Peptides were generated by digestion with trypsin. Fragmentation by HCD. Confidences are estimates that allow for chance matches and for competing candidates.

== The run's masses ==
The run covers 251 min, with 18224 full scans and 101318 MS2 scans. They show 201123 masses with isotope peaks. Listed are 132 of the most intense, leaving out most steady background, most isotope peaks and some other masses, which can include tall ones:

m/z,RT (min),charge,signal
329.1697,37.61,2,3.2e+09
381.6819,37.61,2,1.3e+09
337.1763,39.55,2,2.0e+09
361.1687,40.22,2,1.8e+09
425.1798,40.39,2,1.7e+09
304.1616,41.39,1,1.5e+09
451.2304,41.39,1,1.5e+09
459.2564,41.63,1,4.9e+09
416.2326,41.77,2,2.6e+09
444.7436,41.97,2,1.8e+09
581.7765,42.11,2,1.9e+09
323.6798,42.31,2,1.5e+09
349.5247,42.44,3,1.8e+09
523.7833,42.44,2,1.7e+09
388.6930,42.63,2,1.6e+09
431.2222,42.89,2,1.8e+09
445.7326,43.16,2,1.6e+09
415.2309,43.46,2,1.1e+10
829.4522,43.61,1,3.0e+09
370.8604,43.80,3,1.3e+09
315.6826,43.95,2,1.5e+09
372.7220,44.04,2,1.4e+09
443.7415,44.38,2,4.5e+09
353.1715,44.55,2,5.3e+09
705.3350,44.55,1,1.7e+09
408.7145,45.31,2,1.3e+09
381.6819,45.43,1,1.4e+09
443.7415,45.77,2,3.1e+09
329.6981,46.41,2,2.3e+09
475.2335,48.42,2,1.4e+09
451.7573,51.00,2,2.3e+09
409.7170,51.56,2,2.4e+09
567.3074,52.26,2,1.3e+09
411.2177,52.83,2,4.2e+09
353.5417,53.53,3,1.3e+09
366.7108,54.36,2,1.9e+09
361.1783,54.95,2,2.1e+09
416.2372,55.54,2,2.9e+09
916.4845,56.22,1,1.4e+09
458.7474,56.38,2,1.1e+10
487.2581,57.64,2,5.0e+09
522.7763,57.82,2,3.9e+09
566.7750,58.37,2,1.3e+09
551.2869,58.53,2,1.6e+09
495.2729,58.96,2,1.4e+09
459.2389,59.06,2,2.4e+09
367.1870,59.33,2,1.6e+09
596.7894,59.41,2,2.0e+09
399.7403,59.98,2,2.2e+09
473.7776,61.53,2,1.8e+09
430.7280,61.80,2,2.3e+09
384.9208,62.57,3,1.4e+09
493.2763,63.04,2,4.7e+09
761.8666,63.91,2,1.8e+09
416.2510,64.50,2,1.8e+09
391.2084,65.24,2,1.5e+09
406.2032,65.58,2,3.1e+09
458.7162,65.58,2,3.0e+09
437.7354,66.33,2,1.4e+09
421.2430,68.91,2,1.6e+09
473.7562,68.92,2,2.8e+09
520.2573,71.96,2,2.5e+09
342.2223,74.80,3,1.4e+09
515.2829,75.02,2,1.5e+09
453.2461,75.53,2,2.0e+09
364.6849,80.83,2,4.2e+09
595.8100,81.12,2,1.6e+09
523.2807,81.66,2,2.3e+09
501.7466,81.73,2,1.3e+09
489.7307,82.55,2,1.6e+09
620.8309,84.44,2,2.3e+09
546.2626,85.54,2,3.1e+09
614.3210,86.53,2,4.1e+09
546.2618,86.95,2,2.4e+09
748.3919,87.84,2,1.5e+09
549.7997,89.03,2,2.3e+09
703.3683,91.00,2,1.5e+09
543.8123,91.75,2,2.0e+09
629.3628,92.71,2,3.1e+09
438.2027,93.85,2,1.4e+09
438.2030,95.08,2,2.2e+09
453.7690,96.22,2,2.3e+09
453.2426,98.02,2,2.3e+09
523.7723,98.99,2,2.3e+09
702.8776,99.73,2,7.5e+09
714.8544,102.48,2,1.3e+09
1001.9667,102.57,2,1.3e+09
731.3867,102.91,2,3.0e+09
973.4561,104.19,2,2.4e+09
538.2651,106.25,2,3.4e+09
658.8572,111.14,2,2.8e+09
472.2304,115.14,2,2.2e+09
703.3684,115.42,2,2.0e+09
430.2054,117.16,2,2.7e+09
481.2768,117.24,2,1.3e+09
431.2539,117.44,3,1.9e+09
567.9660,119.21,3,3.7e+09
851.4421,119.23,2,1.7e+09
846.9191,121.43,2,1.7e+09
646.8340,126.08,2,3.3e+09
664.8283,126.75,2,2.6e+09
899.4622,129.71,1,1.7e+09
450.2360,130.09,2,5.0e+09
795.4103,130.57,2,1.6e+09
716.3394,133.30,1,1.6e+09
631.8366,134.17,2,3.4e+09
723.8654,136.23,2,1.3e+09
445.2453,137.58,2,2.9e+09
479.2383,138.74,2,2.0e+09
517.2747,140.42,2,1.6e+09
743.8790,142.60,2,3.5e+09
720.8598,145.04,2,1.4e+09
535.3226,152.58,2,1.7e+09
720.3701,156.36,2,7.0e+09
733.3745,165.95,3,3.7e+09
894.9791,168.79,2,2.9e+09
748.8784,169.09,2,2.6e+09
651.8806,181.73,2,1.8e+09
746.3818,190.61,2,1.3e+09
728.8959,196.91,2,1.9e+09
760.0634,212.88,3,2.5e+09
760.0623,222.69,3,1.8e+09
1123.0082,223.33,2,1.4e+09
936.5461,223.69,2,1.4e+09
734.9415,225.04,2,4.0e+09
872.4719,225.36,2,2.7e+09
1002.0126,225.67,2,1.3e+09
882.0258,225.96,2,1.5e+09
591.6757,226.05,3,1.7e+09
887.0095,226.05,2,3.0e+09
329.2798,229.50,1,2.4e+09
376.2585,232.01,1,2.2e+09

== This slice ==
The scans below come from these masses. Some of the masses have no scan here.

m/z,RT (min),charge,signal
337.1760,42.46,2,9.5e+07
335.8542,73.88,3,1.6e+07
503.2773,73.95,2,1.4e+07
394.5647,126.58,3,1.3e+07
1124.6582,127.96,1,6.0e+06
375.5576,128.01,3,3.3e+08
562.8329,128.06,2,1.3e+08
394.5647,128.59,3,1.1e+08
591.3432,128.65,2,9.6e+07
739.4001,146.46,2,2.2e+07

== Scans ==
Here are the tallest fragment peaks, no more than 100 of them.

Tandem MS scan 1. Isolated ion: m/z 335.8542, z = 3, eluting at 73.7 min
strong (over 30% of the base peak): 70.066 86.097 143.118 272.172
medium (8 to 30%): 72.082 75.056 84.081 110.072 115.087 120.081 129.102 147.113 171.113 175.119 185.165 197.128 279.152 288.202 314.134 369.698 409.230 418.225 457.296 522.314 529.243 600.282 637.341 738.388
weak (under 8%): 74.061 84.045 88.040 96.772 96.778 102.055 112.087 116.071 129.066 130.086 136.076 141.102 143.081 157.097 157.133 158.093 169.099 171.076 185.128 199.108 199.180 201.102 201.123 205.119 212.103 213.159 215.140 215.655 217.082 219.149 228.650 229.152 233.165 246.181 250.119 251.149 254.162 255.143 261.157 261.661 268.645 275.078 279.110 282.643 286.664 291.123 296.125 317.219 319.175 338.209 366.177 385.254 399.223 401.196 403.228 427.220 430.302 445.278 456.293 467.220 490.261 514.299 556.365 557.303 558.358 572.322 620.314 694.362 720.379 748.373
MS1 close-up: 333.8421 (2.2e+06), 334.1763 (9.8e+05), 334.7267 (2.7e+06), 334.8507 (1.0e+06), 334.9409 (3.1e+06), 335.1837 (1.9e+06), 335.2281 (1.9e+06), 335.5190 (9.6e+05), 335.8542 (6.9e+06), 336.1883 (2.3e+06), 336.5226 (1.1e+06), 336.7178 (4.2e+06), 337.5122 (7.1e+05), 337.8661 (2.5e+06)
Best hit: GIPTDIHPR
Chance of being right: 99%
Alternative assignments: none
Fragment annotation:
mz,ion
70.066,immonium P
74.061,immonium T
86.097,immonium L/I
88.040,immonium D
110.072,immonium H
112.087,immonium R-NH3
143.118,a2
158.093,y1-NH3
171.113,b2
175.119,y1
199.108,internal PT
205.119,y3++
217.082,internal TD
251.149,internal IH
254.162,y2-H2O
255.143,y2-NH3
261.661,y4++
272.172,y2
279.152,y7+++
296.125,internal PTD-H2O
314.134,internal PTD
319.175,y5++
366.177,internal DIH
369.698,y6++
409.230,y3
418.225,y7++
427.220,internal IPTD
522.314,y4
620.314,y5-NH3
637.341,y5
720.379,y6-H2O
738.388,y6

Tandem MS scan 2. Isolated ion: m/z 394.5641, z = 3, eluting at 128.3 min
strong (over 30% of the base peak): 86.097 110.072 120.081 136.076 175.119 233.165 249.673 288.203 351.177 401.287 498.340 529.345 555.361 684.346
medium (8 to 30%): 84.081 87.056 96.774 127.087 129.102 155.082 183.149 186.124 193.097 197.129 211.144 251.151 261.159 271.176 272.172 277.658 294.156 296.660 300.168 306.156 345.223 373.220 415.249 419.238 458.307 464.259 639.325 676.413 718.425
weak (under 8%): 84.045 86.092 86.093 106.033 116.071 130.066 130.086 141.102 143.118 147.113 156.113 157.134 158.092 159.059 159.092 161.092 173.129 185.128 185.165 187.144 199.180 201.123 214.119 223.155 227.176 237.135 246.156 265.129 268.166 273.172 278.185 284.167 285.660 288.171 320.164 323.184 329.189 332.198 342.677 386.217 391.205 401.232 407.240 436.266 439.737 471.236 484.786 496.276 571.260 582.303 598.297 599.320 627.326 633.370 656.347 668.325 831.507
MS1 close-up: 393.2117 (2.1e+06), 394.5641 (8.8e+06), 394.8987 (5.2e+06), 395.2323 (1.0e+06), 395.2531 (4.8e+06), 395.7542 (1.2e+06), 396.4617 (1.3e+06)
Best hit: [Carbamidomethyl]-GVHLYGPLLR
Chance of being right: 70%
Alternative assignments: none
Fragment annotation:
mz,ion
86.097,immonium L/I
87.056,a1
110.072,immonium H
127.087,internal GP-CO
136.076,immonium Y
155.082,internal GP
158.092,y1-NH3
175.119,y1
183.149,internal PL-CO
186.124,a2
199.180,internal LL-CO
211.144,internal PL
214.119,b2
223.155,internal HL-CO
227.176,internal LL
237.135,internal VH
249.673,y4++
251.151,internal HL
268.166,internal GPL
271.176,y2-NH3
278.185,y5++
288.203,y2
323.184,a3
342.677,b6++
351.177,b3
391.205,b7++
401.287,y3
436.266,a4
464.259,b4
471.236,internal HLYG
484.786,y8++
498.340,y4
555.361,y5
627.326,b5
656.347,a6
684.346,b6
718.425,y6
831.507,y7

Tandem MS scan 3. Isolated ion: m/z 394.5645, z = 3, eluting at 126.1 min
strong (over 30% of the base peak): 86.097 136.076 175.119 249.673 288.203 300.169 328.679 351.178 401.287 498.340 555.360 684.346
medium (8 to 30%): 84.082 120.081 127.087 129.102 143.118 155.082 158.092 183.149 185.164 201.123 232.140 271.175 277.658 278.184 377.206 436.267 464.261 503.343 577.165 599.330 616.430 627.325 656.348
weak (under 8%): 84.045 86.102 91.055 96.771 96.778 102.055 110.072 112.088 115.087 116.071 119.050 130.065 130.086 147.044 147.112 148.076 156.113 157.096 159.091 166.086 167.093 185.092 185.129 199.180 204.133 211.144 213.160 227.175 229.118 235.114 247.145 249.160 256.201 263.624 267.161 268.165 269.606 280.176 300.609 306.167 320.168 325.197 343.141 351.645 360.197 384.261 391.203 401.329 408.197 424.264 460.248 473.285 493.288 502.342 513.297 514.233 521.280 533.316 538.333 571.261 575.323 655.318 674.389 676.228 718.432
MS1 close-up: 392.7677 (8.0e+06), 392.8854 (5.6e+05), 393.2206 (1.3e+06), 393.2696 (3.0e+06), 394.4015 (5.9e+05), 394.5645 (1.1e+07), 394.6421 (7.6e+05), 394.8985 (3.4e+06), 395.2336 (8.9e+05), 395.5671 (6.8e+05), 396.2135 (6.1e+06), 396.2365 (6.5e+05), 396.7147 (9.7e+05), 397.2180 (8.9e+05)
Best hit: GVH[Carbamidomethyl]LYGPLLR
Chance of being right: 75%
Alternative assignments: [Carbamidomethyl]-GVHLYGPLLR (15%)
The fragments leave the site open.
Fragment annotation (best match):
mz,ion
86.097,immonium L/I
110.072,immonium H
112.088,immonium R-NH3
127.087,internal GP-CO
129.102,a2
136.076,immonium Y
155.082,internal GP
157.096,b2
158.092,y1-NH3
175.119,y1
183.149,internal PL-CO
199.180,internal LL-CO
211.144,internal PL
227.175,internal LL
249.673,y4++
268.165,internal GPL
271.175,y2-NH3
278.184,y5++
288.203,y2
351.178,b3
384.261,y3-NH3
391.203,b7++
401.287,y3
436.267,a4
464.261,b4
498.340,y4
513.297,y8++
538.333,y5-NH3
555.360,y5
599.330,a5
627.325,b5
656.348,a6
684.346,b6

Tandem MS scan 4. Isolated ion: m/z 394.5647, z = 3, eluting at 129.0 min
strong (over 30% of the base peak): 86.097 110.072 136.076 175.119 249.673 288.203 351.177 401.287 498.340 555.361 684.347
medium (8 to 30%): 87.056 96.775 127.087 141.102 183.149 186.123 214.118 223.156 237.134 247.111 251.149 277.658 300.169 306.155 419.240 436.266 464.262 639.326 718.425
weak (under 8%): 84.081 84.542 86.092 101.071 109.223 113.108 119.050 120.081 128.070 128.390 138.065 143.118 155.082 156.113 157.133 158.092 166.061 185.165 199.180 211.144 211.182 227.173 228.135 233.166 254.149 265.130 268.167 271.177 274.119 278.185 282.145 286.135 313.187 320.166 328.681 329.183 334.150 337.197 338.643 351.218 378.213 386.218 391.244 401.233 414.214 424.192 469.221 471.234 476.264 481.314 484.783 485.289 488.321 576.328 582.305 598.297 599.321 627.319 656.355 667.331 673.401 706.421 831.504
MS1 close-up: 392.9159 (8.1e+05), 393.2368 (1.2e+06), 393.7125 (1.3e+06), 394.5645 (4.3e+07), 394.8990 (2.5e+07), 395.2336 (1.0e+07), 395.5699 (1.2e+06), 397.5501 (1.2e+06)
Best hit: [Carbamidomethyl]-GVHLYGPLLR
Chance of being right: 75%
Alternative assignments: none
Fragment annotation:
mz,ion
86.097,immonium L/I
87.056,a1
110.072,immonium H
127.087,internal GP-CO
136.076,immonium Y
155.082,internal GP
158.092,y1-NH3
175.119,y1
183.149,internal PL-CO
186.123,a2
199.180,internal LL-CO
211.144,internal PL
214.118,b2
223.156,internal HL-CO
227.173,internal LL
237.134,internal VH
249.673,y4++
251.149,internal HL
268.167,internal GPL
271.177,y2-NH3
278.185,y5++
288.203,y2
351.177,b3
401.287,y3
414.214,internal HLY
436.266,a4
464.262,b4
471.234,internal HLYG
481.314,y4-NH3
484.783,y8++
498.340,y4
555.361,y5
627.319,b5
656.355,a6
684.347,b6
718.425,y6
831.504,y7

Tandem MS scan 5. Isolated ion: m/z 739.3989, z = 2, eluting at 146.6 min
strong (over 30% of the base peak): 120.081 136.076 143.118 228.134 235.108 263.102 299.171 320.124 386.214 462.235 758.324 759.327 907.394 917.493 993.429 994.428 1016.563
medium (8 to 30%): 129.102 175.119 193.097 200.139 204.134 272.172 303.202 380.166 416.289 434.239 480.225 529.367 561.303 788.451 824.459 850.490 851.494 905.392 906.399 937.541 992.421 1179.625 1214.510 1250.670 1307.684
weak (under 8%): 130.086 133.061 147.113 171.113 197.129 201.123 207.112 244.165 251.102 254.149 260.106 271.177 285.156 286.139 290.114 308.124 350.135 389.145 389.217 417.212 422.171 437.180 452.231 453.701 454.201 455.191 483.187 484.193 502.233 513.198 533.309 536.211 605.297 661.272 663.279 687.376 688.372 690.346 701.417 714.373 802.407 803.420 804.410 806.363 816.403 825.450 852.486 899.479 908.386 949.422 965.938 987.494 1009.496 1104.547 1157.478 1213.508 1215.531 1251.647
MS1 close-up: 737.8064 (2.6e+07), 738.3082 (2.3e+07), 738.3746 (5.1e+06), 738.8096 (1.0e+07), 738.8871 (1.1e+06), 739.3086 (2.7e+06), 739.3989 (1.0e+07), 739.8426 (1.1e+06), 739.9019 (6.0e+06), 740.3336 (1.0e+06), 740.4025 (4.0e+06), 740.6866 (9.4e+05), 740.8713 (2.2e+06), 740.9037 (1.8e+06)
Best hit: [Carbamidomethyl]-IGAYVESGDILVGK
Chance of being right: 90%
Alternative assignments: none
Fragment annotation:
mz,ion
129.102,y1-H2O
130.086,y1-NH3
136.076,immonium Y
143.118,a1
147.113,y1
171.113,b1
200.139,a2
204.134,y2
207.112,internal AY-CO
228.134,b2
235.108,internal AY
271.177,a3
286.139,internal GDI
299.171,b3
303.202,y3
386.214,y8-NH3++
416.289,y4
434.239,a4
462.235,b4
529.367,y5
533.309,a5
561.303,b5
690.346,b6
701.417,y7
788.451,y8
899.479,y9-H2O
917.493,y9
949.422,b9
1016.563,y10
1179.625,y11
1250.670,y12
1307.684,y13

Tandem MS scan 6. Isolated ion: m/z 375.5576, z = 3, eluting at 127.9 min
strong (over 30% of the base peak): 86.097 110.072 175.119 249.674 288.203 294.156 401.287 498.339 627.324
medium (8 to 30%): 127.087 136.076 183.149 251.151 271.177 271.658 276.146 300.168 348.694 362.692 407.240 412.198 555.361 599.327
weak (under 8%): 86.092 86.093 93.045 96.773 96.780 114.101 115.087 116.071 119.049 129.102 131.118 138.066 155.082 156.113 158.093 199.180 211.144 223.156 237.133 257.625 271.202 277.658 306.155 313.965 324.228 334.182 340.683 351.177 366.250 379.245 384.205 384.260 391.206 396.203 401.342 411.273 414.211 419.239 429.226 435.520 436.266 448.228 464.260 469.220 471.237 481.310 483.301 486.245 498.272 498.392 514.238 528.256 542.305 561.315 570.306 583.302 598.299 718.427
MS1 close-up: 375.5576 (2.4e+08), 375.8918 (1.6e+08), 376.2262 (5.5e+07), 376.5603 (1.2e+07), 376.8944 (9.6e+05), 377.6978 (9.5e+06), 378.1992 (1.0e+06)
Best hit: GVHLYGPLLR
Chance of being right: 99%
Alternative assignments: none
Fragment annotation:
mz,ion
86.097,immonium L/I
110.072,immonium H
127.087,internal GP-CO
129.102,a2
136.076,immonium Y
155.082,internal GP
158.093,y1-NH3
175.119,y1
183.149,internal PL-CO
211.144,internal PL
223.156,internal HL-CO
237.133,internal VH
249.674,y4++
251.151,internal HL
271.177,y2-NH3
276.146,b3-H2O
288.203,y2
294.156,b3
324.228,internal PLL
362.692,b7++
379.245,a4
384.260,y3-NH3
401.287,y3
407.240,b4
414.211,internal HLY
419.239,b8++
471.237,internal HLYG
481.310,y4-NH3
498.339,y4
542.305,a5
555.361,y5
570.306,b5
599.327,a6
627.324,b6
718.427,y6

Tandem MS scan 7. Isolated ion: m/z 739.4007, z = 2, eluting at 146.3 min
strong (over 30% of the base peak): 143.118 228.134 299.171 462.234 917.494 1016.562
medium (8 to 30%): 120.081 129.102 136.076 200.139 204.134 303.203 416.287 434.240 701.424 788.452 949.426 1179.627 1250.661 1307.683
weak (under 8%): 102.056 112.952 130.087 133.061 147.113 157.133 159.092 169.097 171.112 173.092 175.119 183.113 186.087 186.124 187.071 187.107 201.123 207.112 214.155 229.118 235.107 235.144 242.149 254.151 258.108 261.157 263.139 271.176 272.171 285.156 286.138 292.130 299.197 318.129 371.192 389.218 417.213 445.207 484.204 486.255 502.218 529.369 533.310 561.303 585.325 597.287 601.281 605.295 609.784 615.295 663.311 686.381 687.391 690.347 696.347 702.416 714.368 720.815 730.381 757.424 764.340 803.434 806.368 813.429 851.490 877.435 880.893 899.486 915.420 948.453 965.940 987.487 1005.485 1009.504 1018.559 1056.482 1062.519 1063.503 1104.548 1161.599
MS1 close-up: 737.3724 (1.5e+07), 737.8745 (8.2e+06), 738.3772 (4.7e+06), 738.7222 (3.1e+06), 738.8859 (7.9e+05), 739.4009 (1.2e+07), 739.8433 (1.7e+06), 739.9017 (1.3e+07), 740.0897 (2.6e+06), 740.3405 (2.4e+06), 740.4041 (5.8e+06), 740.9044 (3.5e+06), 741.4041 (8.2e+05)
Same precursor as scan 5 and at about the same time. Shared peaks include scan 5's y5, y7, y8, y9, y10, y11, y12 and y13.
Best hit: [Carbamidomethyl]-IGAYVESGDILVGK
Chance of being right: 85%
Alternative assignments: none
Fragment annotation:
mz,ion
102.056,immonium E
129.102,y1-H2O
130.087,y1-NH3
136.076,immonium Y
143.118,a1
147.113,y1
171.112,b1
186.124,y2-H2O
187.107,y2-NH3
200.139,a2
201.123,internal VE-CO
204.134,y2
207.112,internal AY-CO
228.134,b2
229.118,internal VE
235.107,internal AY
235.144,internal YV-CO
263.139,internal YV
271.176,a3
286.138,internal GDI
292.130,internal GAY
299.171,b3
303.203,y3
416.287,y4
434.240,a4
462.234,b4
529.369,y5
533.310,a5
561.303,b5
690.347,b6
701.424,y7
788.452,y8
899.486,y9-H2O
917.494,y9
949.426,b9
1016.562,y10
1062.519,b10
1179.627,y11
1250.661,y12
1307.683,y13

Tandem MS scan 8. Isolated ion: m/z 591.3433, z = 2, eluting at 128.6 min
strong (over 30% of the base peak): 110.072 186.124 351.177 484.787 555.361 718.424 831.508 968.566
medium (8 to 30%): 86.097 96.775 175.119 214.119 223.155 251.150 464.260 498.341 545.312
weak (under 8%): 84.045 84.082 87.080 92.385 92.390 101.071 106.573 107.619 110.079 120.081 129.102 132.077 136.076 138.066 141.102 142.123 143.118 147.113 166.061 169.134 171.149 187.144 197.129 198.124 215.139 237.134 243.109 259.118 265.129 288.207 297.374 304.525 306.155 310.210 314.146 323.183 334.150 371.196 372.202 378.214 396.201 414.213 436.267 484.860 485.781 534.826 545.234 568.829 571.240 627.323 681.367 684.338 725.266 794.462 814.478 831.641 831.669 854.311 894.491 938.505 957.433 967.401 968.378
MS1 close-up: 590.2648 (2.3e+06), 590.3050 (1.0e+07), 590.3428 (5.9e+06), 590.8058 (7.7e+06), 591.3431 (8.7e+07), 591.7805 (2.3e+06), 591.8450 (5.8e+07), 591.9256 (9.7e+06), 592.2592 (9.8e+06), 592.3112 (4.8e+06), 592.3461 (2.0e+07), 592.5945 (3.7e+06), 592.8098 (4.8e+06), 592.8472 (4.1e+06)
Against scan 6, this peptide measures about 57.02 Da heavier. Shared peaks include that scan's y1, y4, y5 and y6. Moved by the same mass: scan 6's b3 to 351.177, b4 to 464.260, b5 to 627.323.
Best hit: [Carbamidomethyl]-GVHLYGPLLR
Chance of being right: 65%
Alternative assignments: none
Fragment annotation:
mz,ion
86.097,immonium L/I
110.072,immonium H
136.076,immonium Y
175.119,y1
186.124,a2
214.119,b2
223.155,internal HL-CO
237.134,internal VH
251.150,internal HL
323.183,a3
351.177,b3
414.213,internal HLY
436.267,a4
464.260,b4
484.787,y8++
498.341,y4
555.361,y5
627.323,b5
718.424,y6
814.478,y7-NH3
831.508,y7
968.566,y8

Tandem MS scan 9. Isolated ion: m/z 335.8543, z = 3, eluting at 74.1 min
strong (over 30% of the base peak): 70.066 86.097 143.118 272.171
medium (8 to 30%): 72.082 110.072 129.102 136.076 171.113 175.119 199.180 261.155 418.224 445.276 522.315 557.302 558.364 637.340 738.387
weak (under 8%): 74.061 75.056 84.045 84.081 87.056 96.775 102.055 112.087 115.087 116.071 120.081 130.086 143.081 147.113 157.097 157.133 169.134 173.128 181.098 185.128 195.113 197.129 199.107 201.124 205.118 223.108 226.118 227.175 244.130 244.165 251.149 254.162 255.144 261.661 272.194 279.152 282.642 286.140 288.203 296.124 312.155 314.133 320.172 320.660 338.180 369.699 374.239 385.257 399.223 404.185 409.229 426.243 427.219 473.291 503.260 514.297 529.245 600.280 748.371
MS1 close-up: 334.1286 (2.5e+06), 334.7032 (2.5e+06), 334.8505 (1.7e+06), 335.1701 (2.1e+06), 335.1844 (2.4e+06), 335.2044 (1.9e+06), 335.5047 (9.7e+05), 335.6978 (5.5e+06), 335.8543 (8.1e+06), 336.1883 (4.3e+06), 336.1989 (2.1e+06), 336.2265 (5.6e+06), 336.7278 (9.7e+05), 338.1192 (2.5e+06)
Same precursor as scan 1 and at about the same time. Shared peaks include scan 1's y3++, y4, y4++, y5, y6, y6++, y7++ and y7+++.
Best hit: GIPTDIHPR
Chance of being right: 99%
Alternative assignments: none
Fragment annotation:
mz,ion
70.066,immonium P
74.061,immonium T
86.097,immonium L/I
110.072,immonium H
112.087,immonium R-NH3
143.118,a2
171.113,b2
175.119,y1
181.098,internal PT-H2O
199.107,internal PT
205.118,y3++
251.149,internal IH
254.162,y2-H2O
255.144,y2-NH3
261.661,y4++
272.171,y2
279.152,y7+++
296.124,internal PTD-H2O
314.133,internal PTD
369.699,y6++
409.229,y3
418.224,y7++
427.219,internal IPTD
522.315,y4
637.340,y5
738.387,y6

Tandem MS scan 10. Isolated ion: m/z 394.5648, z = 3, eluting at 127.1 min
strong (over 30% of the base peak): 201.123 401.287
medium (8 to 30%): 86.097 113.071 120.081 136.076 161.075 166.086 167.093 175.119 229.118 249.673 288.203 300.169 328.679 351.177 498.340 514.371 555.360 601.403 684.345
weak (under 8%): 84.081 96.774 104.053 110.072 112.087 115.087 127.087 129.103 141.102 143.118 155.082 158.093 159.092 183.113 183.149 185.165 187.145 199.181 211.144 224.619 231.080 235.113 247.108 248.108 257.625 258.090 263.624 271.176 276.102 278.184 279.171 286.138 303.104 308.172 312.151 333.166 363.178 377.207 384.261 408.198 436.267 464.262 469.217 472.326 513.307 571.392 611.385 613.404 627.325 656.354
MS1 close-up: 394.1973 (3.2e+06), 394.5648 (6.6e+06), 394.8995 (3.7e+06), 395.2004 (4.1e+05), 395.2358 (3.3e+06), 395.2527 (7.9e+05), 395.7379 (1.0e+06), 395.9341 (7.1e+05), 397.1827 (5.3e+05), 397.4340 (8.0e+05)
Best hit: [Carbamidomethyl]-GVHLYGPLLR
Chance of being right: 45%
Alternative assignments: GVH[Carbamidomethyl]LYGPLLR (30%)
The fragments leave the site open.
Fragment annotation (best match):
mz,ion
86.097,immonium L/I
110.072,immonium H
112.087,immonium R-NH3
136.076,immonium Y
158.093,y1-NH3
175.119,y1
249.673,y4++
271.176,y2-NH3
278.184,y5++
288.203,y2
333.166,b3-H2O
351.177,b3
384.261,y3-NH3
401.287,y3
436.267,a4
464.262,b4
498.340,y4
555.360,y5
627.325,b5
656.354,a6
684.345,b6

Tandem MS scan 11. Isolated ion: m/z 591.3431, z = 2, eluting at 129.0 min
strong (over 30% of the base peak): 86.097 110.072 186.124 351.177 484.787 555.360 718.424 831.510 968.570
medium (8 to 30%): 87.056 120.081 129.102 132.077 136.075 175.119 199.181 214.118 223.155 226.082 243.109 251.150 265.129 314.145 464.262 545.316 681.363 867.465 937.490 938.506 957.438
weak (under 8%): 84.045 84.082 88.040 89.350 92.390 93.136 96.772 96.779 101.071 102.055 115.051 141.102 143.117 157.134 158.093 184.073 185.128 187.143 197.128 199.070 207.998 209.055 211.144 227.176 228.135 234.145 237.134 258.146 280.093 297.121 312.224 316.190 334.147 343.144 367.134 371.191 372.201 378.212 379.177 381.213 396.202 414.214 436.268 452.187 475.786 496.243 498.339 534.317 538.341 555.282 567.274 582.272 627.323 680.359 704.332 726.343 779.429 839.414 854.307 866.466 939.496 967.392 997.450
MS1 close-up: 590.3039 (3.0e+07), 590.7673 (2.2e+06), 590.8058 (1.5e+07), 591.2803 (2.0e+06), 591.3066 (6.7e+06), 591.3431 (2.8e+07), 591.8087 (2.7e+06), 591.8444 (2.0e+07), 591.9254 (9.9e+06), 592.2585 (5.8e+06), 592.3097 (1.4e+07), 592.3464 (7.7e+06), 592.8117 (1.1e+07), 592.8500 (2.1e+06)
Compared with scan 6, the neutral mass is about 57.02 Da heavier. The peaks in common include that scan's y1, y4, y5 and y6. Moved by the same mass: scan 6's b3 to 351.177, b4 to 464.262, b5 to 627.323.
Best hit: [Carbamidomethyl]-GVHLYGPLLR
Chance of being right: 85%
Alternative assignments: none
Fragment annotation:
mz,ion
86.097,immonium L/I
87.056,a1
110.072,immonium H
115.051,b1
136.075,immonium Y
158.093,y1-NH3
175.119,y1
186.124,a2
199.181,internal LL-CO
211.144,internal PL
214.118,b2
223.155,internal HL-CO
227.176,internal LL
237.134,internal VH
251.150,internal HL
351.177,b3
414.214,internal HLY
436.268,a4
464.262,b4
484.787,y8++
498.339,y4
534.317,y9++
538.341,y5-NH3
555.360,y5
627.323,b5
718.424,y6
831.510,y7
968.570,y8

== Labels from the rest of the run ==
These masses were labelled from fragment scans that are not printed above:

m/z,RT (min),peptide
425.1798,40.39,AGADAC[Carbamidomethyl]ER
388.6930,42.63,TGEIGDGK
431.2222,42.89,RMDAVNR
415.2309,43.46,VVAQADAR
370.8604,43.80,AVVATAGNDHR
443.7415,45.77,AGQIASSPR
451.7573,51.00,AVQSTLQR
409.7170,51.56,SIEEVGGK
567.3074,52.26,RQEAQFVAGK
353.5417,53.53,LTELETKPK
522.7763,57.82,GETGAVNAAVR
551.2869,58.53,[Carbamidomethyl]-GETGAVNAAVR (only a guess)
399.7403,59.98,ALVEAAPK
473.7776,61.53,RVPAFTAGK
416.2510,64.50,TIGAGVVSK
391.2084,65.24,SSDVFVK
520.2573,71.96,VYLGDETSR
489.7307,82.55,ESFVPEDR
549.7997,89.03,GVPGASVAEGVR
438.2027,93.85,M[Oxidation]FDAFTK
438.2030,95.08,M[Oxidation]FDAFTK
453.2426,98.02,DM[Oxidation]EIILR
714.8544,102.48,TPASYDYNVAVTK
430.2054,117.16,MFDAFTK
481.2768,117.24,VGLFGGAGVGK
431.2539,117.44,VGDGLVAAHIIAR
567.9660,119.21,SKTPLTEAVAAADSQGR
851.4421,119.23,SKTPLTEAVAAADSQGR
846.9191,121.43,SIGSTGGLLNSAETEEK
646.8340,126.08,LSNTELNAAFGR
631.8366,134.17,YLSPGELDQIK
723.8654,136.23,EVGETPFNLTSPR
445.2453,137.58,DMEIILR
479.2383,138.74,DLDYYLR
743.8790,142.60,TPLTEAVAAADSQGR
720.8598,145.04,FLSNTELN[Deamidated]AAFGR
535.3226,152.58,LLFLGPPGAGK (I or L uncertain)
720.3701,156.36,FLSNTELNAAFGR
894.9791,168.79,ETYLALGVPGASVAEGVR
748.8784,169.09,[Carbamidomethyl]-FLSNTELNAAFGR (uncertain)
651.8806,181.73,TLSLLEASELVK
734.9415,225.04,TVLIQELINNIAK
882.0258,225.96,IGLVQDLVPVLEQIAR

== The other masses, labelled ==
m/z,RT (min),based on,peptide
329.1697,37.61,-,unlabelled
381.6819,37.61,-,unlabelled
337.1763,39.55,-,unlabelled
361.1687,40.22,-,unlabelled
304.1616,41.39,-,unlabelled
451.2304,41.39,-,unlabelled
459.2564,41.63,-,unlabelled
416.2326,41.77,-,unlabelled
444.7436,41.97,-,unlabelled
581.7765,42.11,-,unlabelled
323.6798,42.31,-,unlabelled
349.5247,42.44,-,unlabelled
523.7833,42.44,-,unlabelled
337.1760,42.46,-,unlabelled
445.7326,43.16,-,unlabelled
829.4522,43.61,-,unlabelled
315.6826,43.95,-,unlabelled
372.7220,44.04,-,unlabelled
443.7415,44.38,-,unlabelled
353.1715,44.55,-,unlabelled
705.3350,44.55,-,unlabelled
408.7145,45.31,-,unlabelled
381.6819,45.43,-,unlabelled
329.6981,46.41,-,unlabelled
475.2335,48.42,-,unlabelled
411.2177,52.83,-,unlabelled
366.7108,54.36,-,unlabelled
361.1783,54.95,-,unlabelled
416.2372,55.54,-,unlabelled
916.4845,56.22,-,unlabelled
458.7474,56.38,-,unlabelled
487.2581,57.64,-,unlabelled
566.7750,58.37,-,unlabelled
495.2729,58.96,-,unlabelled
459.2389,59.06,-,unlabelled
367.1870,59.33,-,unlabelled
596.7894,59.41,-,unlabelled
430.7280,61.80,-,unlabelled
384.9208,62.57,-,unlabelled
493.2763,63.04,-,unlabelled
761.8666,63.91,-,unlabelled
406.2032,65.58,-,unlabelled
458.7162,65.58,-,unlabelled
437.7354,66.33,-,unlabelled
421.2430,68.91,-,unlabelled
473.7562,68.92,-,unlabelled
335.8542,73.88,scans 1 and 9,GIPTDIHPR
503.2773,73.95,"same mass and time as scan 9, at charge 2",GIPTDIHPR
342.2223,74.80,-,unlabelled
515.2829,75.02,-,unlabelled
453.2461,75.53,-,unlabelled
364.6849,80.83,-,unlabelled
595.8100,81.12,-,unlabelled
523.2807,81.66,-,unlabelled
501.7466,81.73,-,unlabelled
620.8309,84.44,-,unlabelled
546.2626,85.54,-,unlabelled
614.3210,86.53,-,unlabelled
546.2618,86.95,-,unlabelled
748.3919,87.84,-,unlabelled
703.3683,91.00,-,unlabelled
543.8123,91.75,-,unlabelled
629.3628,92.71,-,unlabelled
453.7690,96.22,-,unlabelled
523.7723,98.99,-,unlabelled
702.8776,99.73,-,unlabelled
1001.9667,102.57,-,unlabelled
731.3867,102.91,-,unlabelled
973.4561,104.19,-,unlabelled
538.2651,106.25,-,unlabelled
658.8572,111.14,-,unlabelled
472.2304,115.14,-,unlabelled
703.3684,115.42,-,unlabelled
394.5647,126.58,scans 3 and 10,GVH[Carbamidomethyl]LYGPLLR (site uncertain)
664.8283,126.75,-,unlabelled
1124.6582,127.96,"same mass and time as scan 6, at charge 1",GVHLYGPLLR
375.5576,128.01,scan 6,GVHLYGPLLR
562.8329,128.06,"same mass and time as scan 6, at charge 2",GVHLYGPLLR
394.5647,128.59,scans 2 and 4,[Carbamidomethyl]-GVHLYGPLLR (uncertain)
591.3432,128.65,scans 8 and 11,[Carbamidomethyl]-GVHLYGPLLR
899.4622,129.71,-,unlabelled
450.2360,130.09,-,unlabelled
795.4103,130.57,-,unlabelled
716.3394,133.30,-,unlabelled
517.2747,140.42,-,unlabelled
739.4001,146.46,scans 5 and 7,[Carbamidomethyl]-IGAYVESGDILVGK
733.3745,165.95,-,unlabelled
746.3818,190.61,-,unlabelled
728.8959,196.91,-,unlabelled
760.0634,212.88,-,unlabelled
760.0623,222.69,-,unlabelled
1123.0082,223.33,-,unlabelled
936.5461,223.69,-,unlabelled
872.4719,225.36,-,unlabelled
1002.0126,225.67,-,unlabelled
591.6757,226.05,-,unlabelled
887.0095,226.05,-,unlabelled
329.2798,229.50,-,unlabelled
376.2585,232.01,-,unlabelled